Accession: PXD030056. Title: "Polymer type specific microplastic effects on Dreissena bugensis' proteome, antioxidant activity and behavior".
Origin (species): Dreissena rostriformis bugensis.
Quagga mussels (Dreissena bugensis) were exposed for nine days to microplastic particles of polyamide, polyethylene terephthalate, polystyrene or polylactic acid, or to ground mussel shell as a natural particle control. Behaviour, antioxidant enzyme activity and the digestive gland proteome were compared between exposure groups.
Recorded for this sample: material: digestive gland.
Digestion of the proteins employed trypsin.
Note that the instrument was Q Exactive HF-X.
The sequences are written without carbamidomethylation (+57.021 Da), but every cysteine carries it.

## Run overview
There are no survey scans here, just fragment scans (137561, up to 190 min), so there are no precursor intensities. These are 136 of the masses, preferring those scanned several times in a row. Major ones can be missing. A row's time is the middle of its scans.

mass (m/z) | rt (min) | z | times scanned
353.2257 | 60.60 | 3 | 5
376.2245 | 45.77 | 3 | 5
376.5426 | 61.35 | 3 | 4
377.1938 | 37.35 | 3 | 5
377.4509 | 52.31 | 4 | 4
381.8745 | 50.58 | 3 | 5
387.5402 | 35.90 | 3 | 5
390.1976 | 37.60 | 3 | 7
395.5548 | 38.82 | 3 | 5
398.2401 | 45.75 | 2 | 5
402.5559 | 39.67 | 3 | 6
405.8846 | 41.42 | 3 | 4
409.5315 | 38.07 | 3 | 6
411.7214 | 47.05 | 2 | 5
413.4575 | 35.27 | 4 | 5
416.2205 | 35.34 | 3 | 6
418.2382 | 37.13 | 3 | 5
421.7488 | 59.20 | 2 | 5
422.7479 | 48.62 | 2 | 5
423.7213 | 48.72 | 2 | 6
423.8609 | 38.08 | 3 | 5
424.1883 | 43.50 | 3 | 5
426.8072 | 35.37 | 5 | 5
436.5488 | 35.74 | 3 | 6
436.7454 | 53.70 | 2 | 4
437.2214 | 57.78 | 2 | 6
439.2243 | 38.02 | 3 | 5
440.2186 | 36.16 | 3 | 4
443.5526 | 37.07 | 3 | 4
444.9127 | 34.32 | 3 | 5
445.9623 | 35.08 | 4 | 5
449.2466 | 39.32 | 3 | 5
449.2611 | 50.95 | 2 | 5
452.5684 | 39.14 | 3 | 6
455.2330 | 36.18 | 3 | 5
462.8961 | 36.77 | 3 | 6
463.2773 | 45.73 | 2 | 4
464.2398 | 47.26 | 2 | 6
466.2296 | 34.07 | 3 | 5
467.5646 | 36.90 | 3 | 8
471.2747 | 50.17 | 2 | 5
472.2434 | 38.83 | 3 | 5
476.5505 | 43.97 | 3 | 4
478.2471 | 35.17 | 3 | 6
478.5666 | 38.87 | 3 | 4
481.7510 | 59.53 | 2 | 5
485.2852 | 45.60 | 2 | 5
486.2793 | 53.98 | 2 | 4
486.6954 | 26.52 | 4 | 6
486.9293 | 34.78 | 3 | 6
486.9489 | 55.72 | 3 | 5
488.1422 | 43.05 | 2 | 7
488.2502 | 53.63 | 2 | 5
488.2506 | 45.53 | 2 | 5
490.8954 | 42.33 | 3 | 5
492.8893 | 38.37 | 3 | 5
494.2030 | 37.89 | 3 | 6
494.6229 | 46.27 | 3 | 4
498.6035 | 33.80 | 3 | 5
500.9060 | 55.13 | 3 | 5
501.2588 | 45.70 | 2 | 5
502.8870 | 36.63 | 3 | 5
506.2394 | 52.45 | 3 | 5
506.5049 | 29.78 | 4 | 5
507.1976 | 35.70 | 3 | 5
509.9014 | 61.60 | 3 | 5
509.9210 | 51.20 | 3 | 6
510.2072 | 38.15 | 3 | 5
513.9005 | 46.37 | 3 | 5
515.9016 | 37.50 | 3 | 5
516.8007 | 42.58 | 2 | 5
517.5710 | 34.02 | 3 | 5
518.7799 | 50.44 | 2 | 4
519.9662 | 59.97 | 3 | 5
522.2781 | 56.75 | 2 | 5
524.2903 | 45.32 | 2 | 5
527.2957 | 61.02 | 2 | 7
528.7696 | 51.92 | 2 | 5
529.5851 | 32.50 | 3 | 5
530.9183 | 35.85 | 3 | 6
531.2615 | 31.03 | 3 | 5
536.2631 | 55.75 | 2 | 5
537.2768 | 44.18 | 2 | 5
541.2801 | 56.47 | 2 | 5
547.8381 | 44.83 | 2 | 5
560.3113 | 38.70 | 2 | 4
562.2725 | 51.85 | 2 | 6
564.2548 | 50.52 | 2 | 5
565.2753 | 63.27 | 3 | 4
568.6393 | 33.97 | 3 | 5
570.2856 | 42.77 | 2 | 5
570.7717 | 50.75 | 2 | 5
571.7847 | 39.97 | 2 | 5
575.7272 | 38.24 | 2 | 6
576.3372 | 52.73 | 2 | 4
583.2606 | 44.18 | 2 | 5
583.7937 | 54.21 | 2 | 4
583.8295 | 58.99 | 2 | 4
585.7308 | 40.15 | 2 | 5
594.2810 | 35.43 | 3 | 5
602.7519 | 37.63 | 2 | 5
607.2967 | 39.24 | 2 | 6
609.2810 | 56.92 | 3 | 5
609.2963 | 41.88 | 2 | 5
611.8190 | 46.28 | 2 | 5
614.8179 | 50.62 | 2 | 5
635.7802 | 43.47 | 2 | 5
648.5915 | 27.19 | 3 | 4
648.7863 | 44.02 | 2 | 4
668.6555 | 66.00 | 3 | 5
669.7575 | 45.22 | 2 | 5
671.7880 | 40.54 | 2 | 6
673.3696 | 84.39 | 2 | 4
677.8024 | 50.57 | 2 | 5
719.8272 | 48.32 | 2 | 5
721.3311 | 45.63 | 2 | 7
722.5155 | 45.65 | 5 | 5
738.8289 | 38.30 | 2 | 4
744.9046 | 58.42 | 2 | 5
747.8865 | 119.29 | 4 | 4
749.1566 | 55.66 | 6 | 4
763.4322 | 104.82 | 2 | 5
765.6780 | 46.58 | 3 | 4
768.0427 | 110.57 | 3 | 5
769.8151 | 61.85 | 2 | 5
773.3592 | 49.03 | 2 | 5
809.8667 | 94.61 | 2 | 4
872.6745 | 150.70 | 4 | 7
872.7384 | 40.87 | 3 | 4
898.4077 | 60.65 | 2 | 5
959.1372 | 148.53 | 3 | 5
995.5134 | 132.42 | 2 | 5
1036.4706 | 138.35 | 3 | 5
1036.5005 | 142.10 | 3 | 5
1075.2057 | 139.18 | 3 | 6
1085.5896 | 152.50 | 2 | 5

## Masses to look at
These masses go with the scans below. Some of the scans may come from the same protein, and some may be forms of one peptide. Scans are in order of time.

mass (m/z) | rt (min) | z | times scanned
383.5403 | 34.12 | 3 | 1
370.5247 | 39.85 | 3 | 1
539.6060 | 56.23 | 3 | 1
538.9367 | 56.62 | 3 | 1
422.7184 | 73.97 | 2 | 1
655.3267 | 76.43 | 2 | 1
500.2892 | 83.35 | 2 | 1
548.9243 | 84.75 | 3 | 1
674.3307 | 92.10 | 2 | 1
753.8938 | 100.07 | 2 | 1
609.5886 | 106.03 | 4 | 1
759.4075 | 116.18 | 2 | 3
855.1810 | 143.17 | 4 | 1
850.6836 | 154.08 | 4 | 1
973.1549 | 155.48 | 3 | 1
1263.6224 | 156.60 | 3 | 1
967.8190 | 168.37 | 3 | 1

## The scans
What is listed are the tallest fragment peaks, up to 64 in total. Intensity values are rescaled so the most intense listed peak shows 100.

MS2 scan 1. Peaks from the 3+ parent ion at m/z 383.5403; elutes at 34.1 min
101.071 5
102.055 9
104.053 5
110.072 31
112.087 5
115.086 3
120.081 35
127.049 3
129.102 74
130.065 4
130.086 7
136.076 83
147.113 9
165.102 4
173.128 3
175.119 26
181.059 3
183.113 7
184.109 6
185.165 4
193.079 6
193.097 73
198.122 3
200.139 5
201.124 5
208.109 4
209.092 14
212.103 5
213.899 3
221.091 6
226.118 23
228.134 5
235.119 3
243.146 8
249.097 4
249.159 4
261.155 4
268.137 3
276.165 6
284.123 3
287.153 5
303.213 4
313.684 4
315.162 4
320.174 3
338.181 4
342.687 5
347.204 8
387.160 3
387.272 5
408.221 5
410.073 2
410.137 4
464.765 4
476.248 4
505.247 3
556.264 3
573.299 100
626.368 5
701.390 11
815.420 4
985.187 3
Fragment matches: {"imm. E": 102.055, "imm. R-NH3": 112.087, "imm. Y": 136.076, "y3-H2O++": 165.102, "y1": 175.119, "a2": 193.097, "int(LN-CO)": 200.139, "b2": 221.091, "int(LN)": 228.134, "int(NK)": 243.146, "y2": 276.165, "y5++": 287.153, "y6-NH3++": 342.687, "y3": 347.204, "y7++": 408.221, "y8++": 464.765, "y4": 476.248, "y5-NH3": 556.264, "y5": 573.299, "y6": 701.390}
Interpretation: GYLNKPEATR 0.99
Source protein: Luciferin 4-monooxygenase (DPMN_093110, A0A9D4L2H4, Dreissena polymorpha)

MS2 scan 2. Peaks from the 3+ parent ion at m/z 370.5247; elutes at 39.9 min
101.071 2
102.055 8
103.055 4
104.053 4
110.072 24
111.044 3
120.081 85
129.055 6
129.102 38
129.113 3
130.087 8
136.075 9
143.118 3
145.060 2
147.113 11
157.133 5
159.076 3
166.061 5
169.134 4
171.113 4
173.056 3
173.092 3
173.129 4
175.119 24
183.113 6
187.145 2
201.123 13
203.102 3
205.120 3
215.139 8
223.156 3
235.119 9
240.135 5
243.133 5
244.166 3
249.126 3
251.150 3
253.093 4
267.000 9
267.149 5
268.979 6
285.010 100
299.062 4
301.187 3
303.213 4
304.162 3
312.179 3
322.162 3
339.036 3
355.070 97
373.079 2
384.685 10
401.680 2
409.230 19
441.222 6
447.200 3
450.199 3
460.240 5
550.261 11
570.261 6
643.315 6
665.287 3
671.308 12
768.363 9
Fragment matches: {"imm. E": 102.055, "imm. H": 110.072, "imm. R": 129.113, "y1": 175.119, "a2": 215.139, "b2": 243.133, "y2": 304.162, "y6++": 384.685, "y3": 441.222, "y4": 570.261, "y5": 671.308, "y6": 768.363}
Interpretation: IEVPTEHER 0.99
Source protein: Peroxisomal ATPase PEX6 (DPMN_086544, A0A9D4KS26, Dreissena polymorpha)

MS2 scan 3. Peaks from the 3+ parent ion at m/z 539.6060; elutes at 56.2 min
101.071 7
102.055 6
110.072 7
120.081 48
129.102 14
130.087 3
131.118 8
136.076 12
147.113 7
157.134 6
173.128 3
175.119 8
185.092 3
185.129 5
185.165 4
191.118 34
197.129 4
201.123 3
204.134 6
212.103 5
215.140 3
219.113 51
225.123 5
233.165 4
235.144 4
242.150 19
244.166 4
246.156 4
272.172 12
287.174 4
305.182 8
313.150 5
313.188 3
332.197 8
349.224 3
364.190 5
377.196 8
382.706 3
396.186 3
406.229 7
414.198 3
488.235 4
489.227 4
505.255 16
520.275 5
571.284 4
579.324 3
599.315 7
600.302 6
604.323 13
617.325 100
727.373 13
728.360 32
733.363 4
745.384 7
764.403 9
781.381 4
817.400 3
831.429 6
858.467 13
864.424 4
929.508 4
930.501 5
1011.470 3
Fragment matches: {"imm. Q": 101.071, "imm. E": 102.055, "imm. H": 110.072, "y1": 175.119, "b2-H2O": 197.129, "b2": 215.140, "y2": 246.156, "y3": 377.196, "y4-NH3": 488.235, "y4": 505.255, "b6": 579.324, "y5": 604.323, "y6": 733.363, "b8": 781.381, "b9-H2O": 864.424, "b10": 1011.470}
Interpretation: ITHGGLSDTEVQMAR picked at isotope +2 0.90
Source protein: PGAP2-interacting protein (DPMN_115291, A0A9D4KMJ5, Dreissena polymorpha)

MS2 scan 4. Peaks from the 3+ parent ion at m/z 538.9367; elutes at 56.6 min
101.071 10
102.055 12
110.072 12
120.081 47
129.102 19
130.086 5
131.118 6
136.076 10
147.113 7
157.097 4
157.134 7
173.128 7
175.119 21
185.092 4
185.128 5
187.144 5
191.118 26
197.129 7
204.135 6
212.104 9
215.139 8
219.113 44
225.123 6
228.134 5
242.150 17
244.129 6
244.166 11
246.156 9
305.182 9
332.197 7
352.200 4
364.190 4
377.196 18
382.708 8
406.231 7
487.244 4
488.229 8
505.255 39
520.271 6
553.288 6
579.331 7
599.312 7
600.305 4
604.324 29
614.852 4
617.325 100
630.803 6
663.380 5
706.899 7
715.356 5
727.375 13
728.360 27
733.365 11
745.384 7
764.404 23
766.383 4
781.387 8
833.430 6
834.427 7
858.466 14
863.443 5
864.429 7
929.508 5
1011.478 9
Fragment matches: {"imm. Q": 101.071, "imm. E": 102.055, "imm. H": 110.072, "y1": 175.119, "a2": 187.144, "b2-H2O": 197.129, "b2": 215.139, "int(GGL)": 228.134, "y2": 246.156, "b3": 352.200, "y3": 377.196, "y4-H2O": 487.244, "y4-NH3": 488.229, "y4": 505.255, "b6": 579.331, "y5": 604.324, "y6-H2O": 715.356, "y6": 733.365, "b8": 781.387, "y7": 834.427, "b9-H2O": 864.429, "b10": 1011.478}
Interpretation: ITHGGLSDTEVQMAR 0.99
Source protein: PGAP2-interacting protein (DPMN_115291, A0A9D4KMJ5, Dreissena polymorpha)

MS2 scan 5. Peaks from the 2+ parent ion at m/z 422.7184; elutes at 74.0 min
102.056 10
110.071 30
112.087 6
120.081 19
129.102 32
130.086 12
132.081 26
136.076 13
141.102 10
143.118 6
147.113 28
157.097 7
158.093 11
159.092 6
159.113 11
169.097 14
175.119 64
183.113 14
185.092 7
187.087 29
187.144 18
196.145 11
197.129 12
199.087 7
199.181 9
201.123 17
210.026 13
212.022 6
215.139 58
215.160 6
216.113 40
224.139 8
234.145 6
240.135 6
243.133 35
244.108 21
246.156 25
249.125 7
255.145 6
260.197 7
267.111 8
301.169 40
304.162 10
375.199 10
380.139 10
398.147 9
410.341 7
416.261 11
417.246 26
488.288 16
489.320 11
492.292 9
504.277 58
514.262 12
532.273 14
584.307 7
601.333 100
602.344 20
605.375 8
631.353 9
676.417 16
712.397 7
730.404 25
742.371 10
Fragment matches: {"imm. E": 102.056, "imm. R-NH3": 112.087, "y1-NH3": 158.093, "imm. W": 159.092, "y1": 175.119, "a2": 216.113, "b2": 244.108, "y5++": 301.169, "y2": 304.162, "y3": 417.246, "y4": 504.277, "y5-NH3": 584.307, "y5": 601.333}
Interpretation: GWPSLER 0.98
Source protein: PGAP2-interacting protein (DPMN_115291, A0A9D4KMJ5, Dreissena polymorpha)

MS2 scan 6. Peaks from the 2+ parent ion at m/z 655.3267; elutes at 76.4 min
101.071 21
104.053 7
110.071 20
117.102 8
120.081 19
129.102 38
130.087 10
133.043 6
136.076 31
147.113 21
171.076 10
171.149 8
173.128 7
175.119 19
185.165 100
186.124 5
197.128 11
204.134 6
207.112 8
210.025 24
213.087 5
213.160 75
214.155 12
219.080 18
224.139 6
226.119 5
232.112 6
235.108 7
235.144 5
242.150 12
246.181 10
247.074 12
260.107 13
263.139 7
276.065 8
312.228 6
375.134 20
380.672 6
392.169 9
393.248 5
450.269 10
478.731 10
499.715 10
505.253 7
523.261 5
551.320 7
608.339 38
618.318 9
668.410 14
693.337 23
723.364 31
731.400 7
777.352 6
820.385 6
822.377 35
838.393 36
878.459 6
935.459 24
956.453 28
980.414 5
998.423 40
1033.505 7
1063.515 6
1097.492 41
Fragment matches: {"imm. F": 120.081, "y1-H2O": 129.102, "y1-NH3": 130.087, "imm. C(cam)": 133.043, "y1": 147.113, "a2": 185.165, "b2": 213.160, "int(VC-CO)": 232.112, "y2": 246.181, "int(VC)": 260.107, "int(CD)": 276.065, "b3": 312.228, "int(VCD)": 375.134, "y3": 393.248, "y4": 450.269, "y9++": 499.715, "y5": 551.320, "y6": 608.339, "y7": 723.364, "y8-H2O": 820.385, "y8": 838.393, "y9-H2O": 980.414, "y9": 998.423, "y10": 1097.492}
Interpretation: VIVCDN(+0.98)GTGFVK 0.99
Source protein: Actin-related protein 2 (DPMN_071390, A0A9D3Z2V3, Dreissena polymorpha)

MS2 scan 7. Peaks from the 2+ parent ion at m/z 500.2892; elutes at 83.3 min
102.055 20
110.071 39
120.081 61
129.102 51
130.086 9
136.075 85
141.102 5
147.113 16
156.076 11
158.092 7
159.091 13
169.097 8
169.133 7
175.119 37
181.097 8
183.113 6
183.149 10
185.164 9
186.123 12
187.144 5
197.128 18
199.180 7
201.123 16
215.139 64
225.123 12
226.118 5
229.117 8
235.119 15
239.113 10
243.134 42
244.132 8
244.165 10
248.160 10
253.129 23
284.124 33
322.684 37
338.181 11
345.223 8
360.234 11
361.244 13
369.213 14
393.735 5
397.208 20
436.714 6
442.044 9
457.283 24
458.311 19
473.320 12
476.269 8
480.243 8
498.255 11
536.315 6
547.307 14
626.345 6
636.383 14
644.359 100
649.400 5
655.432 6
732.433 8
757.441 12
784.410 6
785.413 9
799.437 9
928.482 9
Fragment matches: {"a1": 102.055, "y1-H2O": 129.102, "y1-NH3": 130.086, "y1": 147.113, "a2": 215.139, "b2-H2O": 225.123, "b2": 243.134, "y2": 248.160, "int(PAD)": 284.124, "y6++": 322.684, "y3": 361.244, "int(IPAD)": 397.208, "y4": 476.269, "int(PADLT)": 498.255, "y5": 547.307, "y6-H2O": 626.345, "y6": 644.359, "y7": 757.441}
Interpretation: ELIPADLTK 0.90; alternatively EILPDITAK 0.05
Source protein: Uncharacterized protein (DPMN_136889, A0A9D4G6R6, Dreissena polymorpha)

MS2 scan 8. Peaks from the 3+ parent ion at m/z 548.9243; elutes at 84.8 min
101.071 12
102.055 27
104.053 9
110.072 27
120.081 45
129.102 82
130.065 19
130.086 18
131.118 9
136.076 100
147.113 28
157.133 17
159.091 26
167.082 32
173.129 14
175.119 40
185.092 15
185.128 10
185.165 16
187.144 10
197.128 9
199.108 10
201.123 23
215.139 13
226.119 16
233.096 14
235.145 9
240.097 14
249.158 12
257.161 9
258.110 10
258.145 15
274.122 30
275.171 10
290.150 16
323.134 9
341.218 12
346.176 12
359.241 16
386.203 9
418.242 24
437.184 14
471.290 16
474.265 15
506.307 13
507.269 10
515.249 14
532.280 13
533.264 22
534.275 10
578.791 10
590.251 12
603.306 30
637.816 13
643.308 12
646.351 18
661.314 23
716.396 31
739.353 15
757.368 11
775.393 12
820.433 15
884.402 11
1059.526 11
Fragment matches: {"imm. Q": 101.071, "imm. E": 102.055, "y1-H2O": 129.102, "y1-NH3": 130.086, "imm. Y": 136.076, "y1": 147.113, "y2-H2O": 257.161, "y2-NH3": 258.145, "b2": 274.122, "y2": 275.171, "y3-H2O": 386.203, "b3": 437.184, "y4-NH3": 515.249, "y5-H2O": 643.308, "y5": 661.314, "y6-NH3": 757.368}
Interpretation: LCYVGYDIEQEQK 0.99
Source protein: Actin-related protein 2 (DPMN_071390, A0A9D3Z2V3, Dreissena polymorpha)

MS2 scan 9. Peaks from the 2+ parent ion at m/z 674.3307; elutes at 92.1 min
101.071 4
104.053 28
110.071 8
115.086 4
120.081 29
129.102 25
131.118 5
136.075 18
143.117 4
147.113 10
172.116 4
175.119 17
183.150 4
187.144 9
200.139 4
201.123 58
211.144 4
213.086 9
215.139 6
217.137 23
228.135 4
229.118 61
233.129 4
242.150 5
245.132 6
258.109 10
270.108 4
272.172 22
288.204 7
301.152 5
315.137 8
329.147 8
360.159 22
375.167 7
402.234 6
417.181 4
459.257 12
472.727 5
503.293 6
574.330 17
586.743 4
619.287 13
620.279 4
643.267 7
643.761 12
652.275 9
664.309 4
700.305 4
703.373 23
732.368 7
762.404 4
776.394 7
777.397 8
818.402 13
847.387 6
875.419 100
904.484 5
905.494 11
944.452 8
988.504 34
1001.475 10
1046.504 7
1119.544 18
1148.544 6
Fragment matches: {"imm. Q": 101.071, "imm. M": 104.053, "y1": 175.119, "a2": 201.123, "int(IM-CO)": 217.137, "b2": 229.118, "int(QL)": 242.150, "int(IM)": 245.132, "y2": 288.204, "b3": 360.159, "int(MIGD)": 417.181, "y4": 503.293, "y5": 574.330, "y6": 703.373, "y7": 818.402, "y8": 875.419, "y9": 988.504, "y10": 1119.544}
Interpretation: DIMIGDEASQLR 0.99
Source protein: Actin-related protein 2 (DPMN_071390, A0A9D3Z2V3, Dreissena polymorpha)

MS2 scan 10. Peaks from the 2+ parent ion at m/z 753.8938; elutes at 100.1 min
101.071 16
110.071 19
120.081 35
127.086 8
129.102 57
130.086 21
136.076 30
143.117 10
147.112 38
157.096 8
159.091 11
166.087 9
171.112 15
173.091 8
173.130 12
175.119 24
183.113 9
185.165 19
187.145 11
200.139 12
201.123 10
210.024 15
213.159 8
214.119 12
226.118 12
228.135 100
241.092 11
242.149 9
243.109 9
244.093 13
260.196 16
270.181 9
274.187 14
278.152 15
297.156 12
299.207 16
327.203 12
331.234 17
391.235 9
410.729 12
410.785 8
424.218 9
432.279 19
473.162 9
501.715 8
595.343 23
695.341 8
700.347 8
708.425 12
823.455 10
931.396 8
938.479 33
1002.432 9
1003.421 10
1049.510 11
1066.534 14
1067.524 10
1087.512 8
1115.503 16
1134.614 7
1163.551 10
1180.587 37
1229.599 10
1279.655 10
Fragment matches: {"imm. Q": 101.071, "y1-H2O": 129.102, "y1-NH3": 130.086, "imm. Y": 136.076, "int(GL-CO)": 143.117, "y1": 147.112, "int(GL)": 171.112, "int(TA)": 173.091, "int(LV-CO)": 185.165, "a3": 200.139, "int(LV)": 213.159, "int(VN)": 214.119, "b3": 228.135, "int(NQ)": 243.109, "int(QD)": 244.093, "y2": 260.196, "int(GLV)": 270.181, "a4": 299.207, "b4": 327.203, "y3": 331.234, "b5-NH3": 424.218, "y4": 432.279, "int(NQDD)": 473.162, "y5": 595.343, "y6": 708.425, "y7": 823.455, "y8": 938.479, "y9-NH3": 1049.510, "y9": 1066.534, "y10-NH3": 1163.551, "y10": 1180.587, "b12-H2O": 1229.599, "y11": 1279.655}
Interpretation: GGLVNQDDLYTALK 0.99
Source protein: Glyoxylate reductase/hydroxypyruvate reductase (DPMN_182402, A0A9D4DFE1, Dreissena polymorpha)

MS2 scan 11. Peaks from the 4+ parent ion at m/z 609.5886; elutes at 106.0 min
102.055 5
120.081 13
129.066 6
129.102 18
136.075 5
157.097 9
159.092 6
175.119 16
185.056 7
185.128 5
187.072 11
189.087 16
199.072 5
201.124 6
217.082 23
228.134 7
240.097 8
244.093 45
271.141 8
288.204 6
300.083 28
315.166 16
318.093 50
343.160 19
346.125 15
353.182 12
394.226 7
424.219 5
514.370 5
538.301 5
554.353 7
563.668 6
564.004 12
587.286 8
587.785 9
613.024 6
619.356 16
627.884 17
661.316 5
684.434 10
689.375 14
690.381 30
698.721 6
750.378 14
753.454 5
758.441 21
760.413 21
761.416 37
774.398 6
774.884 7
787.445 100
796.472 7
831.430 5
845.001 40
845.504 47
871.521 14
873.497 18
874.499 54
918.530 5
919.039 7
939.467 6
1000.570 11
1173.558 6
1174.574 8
Fragment matches: {"imm. F": 120.081, "a2": 129.102, "b2": 157.097, "y1": 175.119, "b3": 271.141, "y2": 288.204, "y10++": 554.353, "y15+++": 563.668, "y11++": 627.884, "y12++": 684.434, "y19+++": 698.721, "y21+++": 760.413, "y14++": 796.472, "y15++": 845.001, "y15++ 13C": 845.504, "y16++": 918.530, "y16++ 13C": 919.039}
Interpretation: VGNAGSNFPSHIFPSLVGRPIIR 0.99
Source protein: Actin-related protein 2 (DPMN_071390, A0A9D3Z2V3, Dreissena polymorpha)

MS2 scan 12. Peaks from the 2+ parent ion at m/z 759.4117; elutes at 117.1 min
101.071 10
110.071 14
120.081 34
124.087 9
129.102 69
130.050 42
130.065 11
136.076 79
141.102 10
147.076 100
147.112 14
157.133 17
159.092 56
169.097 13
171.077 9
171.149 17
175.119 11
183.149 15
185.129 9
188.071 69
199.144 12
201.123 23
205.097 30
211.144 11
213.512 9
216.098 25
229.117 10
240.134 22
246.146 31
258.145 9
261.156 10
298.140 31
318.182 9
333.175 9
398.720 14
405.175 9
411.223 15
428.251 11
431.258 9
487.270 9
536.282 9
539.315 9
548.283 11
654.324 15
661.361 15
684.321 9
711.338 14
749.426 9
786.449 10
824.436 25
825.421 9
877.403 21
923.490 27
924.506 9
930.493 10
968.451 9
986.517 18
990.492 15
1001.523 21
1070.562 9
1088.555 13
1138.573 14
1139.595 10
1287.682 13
Fragment matches: {"imm. Q": 101.071, "y1-H2O": 129.102, "y1": 147.112, "a2": 171.149, "b2": 199.144, "y2": 261.156, "y4": 431.258, "y8": 877.403, "y9": 990.492}
Interpretation: VVSQLLAEMDGLNK picked at isotope +1 0.70
Source protein: Peroxisomal ATPase PEX6 (DPMN_086544, A0A9D4KS26, Dreissena polymorpha), if the peptide is right

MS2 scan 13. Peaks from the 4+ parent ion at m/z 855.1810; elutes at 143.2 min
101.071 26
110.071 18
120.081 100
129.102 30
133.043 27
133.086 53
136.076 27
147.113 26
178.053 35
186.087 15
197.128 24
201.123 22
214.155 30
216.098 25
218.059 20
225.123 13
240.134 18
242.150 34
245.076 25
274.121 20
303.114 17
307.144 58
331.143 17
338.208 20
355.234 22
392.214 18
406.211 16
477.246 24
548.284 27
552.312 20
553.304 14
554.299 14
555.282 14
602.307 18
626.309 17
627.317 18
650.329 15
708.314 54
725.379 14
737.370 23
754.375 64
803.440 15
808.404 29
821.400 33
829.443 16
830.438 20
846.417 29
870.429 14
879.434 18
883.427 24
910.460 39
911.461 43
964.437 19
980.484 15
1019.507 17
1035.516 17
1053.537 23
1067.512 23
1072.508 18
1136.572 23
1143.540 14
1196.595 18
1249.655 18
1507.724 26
Fragment matches: {"imm. Q": 101.071, "imm. H": 110.071, "imm. F": 120.081, "a2": 129.102, "y1": 147.113, "y4": 554.299, "y6": 754.375, "b8": 846.417, "b16++": 883.427, "y8": 910.460, "y8 13C": 911.461, "b19++": 1053.537, "b10": 1072.508, "b11": 1143.540}
Interpretation: VGGERFEAPEALFQPHLINVEGDGVAEM(+15.99)LFK picked at isotope +2 0.85
Source protein: Actin-related protein 2 (DPMN_071390, A0A9D3Z2V3, Dreissena polymorpha)

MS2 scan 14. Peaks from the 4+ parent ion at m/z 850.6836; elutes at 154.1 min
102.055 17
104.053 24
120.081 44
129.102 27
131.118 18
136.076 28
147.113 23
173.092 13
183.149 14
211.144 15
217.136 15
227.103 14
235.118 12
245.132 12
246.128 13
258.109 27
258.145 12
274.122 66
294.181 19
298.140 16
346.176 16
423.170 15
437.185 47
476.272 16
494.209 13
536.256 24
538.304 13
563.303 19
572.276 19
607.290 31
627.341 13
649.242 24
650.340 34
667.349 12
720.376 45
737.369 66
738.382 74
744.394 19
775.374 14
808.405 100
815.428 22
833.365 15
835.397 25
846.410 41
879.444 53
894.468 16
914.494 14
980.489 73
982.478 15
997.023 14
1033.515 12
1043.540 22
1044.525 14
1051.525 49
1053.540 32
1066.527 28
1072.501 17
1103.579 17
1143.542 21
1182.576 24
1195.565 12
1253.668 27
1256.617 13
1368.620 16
Fragment matches: {"imm. E": 102.055, "imm. M": 104.053, "imm. F": 120.081, "a2": 129.102, "y1": 147.113, "y2": 294.181, "int(EAP)": 298.140, "y4": 538.304, "b11++": 572.276, "y5": 667.349, "y6-H2O": 720.376, "y6": 738.382, "b7": 775.374, "b8": 846.410, "y8": 894.468, "b19-H2O++": 1044.525, "b19++": 1053.540, "y10": 1066.527, "b10": 1072.501, "b11": 1143.542, "y11": 1195.565, "b12": 1256.617}
Interpretation: VGGERFEAPEALFQPHLINVEGDGVAEMLFK 0.90
Source protein: Actin-related protein 2 (DPMN_071390, A0A9D3Z2V3, Dreissena polymorpha)
Apparently also in the isolation window: LCYVALDFEQEMATAASSSSLEK/3 at m/z 850.73, with b2 274.122, b3 437.185, y4 476.272, b4 536.256, y5 563.303, b5 607.290, y6 650.340, y7 737.369, y8 808.405, b7 835.397, y9 879.444, y10 980.489, y11 1051.525, b11 1368.620

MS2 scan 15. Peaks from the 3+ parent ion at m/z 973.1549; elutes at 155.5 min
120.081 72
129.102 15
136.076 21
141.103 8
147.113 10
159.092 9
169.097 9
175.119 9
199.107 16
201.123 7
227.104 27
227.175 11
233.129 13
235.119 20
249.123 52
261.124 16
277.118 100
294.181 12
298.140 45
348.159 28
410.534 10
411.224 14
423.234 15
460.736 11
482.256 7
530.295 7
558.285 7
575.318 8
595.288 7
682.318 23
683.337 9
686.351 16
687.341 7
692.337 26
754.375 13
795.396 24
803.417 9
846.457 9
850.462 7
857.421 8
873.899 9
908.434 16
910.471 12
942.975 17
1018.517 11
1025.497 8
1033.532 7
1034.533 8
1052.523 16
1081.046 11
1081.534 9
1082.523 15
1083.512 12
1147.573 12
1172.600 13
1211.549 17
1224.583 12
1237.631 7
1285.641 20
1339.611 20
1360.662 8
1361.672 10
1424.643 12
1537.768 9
Fragment matches: {"imm. F": 120.081, "y1-H2O": 129.102, "int(AP-CO)": 141.103, "y1": 147.113, "int(AP)": 169.097, "int(PE-CO)": 199.107, "int(PE)": 227.104, "int(LI)": 227.175, "int(PH)": 235.119, "a2": 249.123, "int(M(+15.99)L)": 261.124, "b2": 277.118, "y2": 294.181, "int(EAP)": 298.140, "b3": 348.159, "int(PEAL)": 411.224, "y5": 683.337, "int(PEALFQ)": 686.351, "y6": 754.375, "b14-H2O++": 795.396, "y8": 910.471, "y17++": 942.975, "y10-CH4SO": 1018.517, "y9": 1025.497, "y10": 1082.523, "y21++": 1172.600, "y11": 1211.549, "y23++": 1285.641, "y14": 1537.768}
Interpretation: FEAPEALFQPHLINVEGDGVAEM(+15.99)LFK 0.99
Source protein: Actin-related protein 2 (DPMN_071390, A0A9D3Z2V3, Dreissena polymorpha)

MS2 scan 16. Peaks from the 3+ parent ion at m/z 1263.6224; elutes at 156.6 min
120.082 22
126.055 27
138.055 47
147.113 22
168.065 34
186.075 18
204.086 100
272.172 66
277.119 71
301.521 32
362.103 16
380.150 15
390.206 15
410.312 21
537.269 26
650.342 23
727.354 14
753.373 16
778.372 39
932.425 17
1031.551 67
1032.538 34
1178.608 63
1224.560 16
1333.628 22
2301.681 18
Fragment matches: {"imm. F": 120.082, "y1": 147.113, "b2": 277.119, "b3": 390.206, "y4": 537.269, "y5": 650.342, "y9": 1031.551, "y10": 1178.608}
Interpretation: FEIPTSAEYRDNTVVTTDIENNVFPANVLFNEK picked at isotope +2 0.50
Source protein: PGAP2-interacting protein (DPMN_115291, A0A9D4KMJ5, Dreissena polymorpha), if the peptide is right

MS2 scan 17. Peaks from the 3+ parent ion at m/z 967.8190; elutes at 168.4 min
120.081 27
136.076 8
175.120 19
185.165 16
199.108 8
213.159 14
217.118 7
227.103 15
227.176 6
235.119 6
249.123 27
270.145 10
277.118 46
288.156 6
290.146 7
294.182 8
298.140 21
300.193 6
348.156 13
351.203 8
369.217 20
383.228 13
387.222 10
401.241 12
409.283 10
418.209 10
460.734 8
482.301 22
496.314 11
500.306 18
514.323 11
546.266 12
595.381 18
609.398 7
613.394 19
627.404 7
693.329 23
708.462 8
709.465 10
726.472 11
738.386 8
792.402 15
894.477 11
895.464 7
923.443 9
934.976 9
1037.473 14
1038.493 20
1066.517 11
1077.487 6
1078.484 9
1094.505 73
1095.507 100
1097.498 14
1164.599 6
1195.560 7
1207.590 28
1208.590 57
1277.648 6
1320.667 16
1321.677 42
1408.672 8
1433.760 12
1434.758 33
Against scan 15, the neutral mass is about 16.01 Da lighter. Shared peaks include that scan's b2, b3 and y2. Moved by the same mass, divided by the ion's charge: that scan's y8 to 894.477, y10 to 1066.517, y11 to 1195.560, y17++ to 934.976, y21++ to 1164.599.
Fragment matches: {"imm. F": 120.081, "a2": 249.123, "b2": 277.118, "y2": 294.182, "b3": 348.156, "y6": 738.386, "y8": 894.477, "y17++": 934.976, "y10": 1066.517, "y21++": 1164.599, "y11": 1195.560, "y23++": 1277.648, "y13": 1408.672}
Interpretation: FEAPEALFQPHLINVEGDGVAEMLFK 0.90
Source protein: Actin-related protein 2 (DPMN_071390, A0A9D3Z2V3, Dreissena polymorpha)

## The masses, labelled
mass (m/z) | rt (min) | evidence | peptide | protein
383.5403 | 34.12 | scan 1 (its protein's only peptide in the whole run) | GYLNKPEATR | Luciferin 4-monooxygenase (A0A9D4L2H4) (rests on one peptide)
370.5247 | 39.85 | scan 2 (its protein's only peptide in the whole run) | IEVPTEHER | Peroxisomal ATPase PEX6 (A0A9D4KS26) (rests on one peptide)
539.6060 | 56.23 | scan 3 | ITHGGLSDTEVQMAR picked at isotope +2 | PGAP2-interacting protein (A0A9D4KMJ5)
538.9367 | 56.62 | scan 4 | ITHGGLSDTEVQMAR | PGAP2-interacting protein (A0A9D4KMJ5)
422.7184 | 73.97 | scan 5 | GWPSLER | PGAP2-interacting protein (A0A9D4KMJ5)
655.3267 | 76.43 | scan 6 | VIVCDN(+0.98)GTGFVK | Actin-related protein 2 (A0A9D3Z2V3)
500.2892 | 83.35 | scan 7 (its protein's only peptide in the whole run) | ELIPADLTK | Uncharacterized protein (A0A9D4G6R6) (rests on one peptide)
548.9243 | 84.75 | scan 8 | LCYVGYDIEQEQK | Actin-related protein 2 (A0A9D3Z2V3)
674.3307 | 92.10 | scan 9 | DIMIGDEASQLR | Actin-related protein 2 (A0A9D3Z2V3)
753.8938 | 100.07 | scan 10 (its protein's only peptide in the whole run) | GGLVNQDDLYTALK | Glyoxylate reductase/hydroxypyruvate reductase (A0A9D4DFE1) (rests on one peptide)
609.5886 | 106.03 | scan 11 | VGNAGSNFPSHIFPSLVGRPIIR | Actin-related protein 2 (A0A9D3Z2V3)
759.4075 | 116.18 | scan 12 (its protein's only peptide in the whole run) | VVSQLLAEMDGLNK picked at isotope +1 (uncertain) | Peroxisomal ATPase PEX6 (A0A9D4KS26), if the peptide is right (rests on one peptide)
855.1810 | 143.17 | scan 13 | VGGERFEAPEALFQPHLINVEGDGVAEM(+15.99)LFK picked at isotope +2 | Actin-related protein 2 (A0A9D3Z2V3)
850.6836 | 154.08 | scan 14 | VGGERFEAPEALFQPHLINVEGDGVAEMLFK | Actin-related protein 2 (A0A9D3Z2V3)
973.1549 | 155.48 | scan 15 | FEAPEALFQPHLINVEGDGVAEM(+15.99)LFK | Actin-related protein 2 (A0A9D3Z2V3)
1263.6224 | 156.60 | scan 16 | FEIPTSAEYRDNTVVTTDIENNVFPANVLFNEK picked at isotope +2 (uncertain) | PGAP2-interacting protein (A0A9D4KMJ5), if the peptide is right
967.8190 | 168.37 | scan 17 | FEAPEALFQPHLINVEGDGVAEMLFK | Actin-related protein 2 (A0A9D3Z2V3)

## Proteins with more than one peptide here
- Scans 3, 4 and 5: 2 peptides of PGAP2-interacting protein (DPMN_115291, A0A9D4KMJ5, Dreissena polymorpha). These scans cover residues 34-40 and 225-239 of its 298 residues. Scan 16 may belong here too.
- Scans 6, 8, 9, 11, 13, 14, 15 and 17: 6 peptides of Actin-related protein 2 (DPMN_071390, A0A9D3Z2V3, Dreissena polymorpha). These scans cover residues 8-42, 54-65, 220-232 and 254-284 of its 394 residues.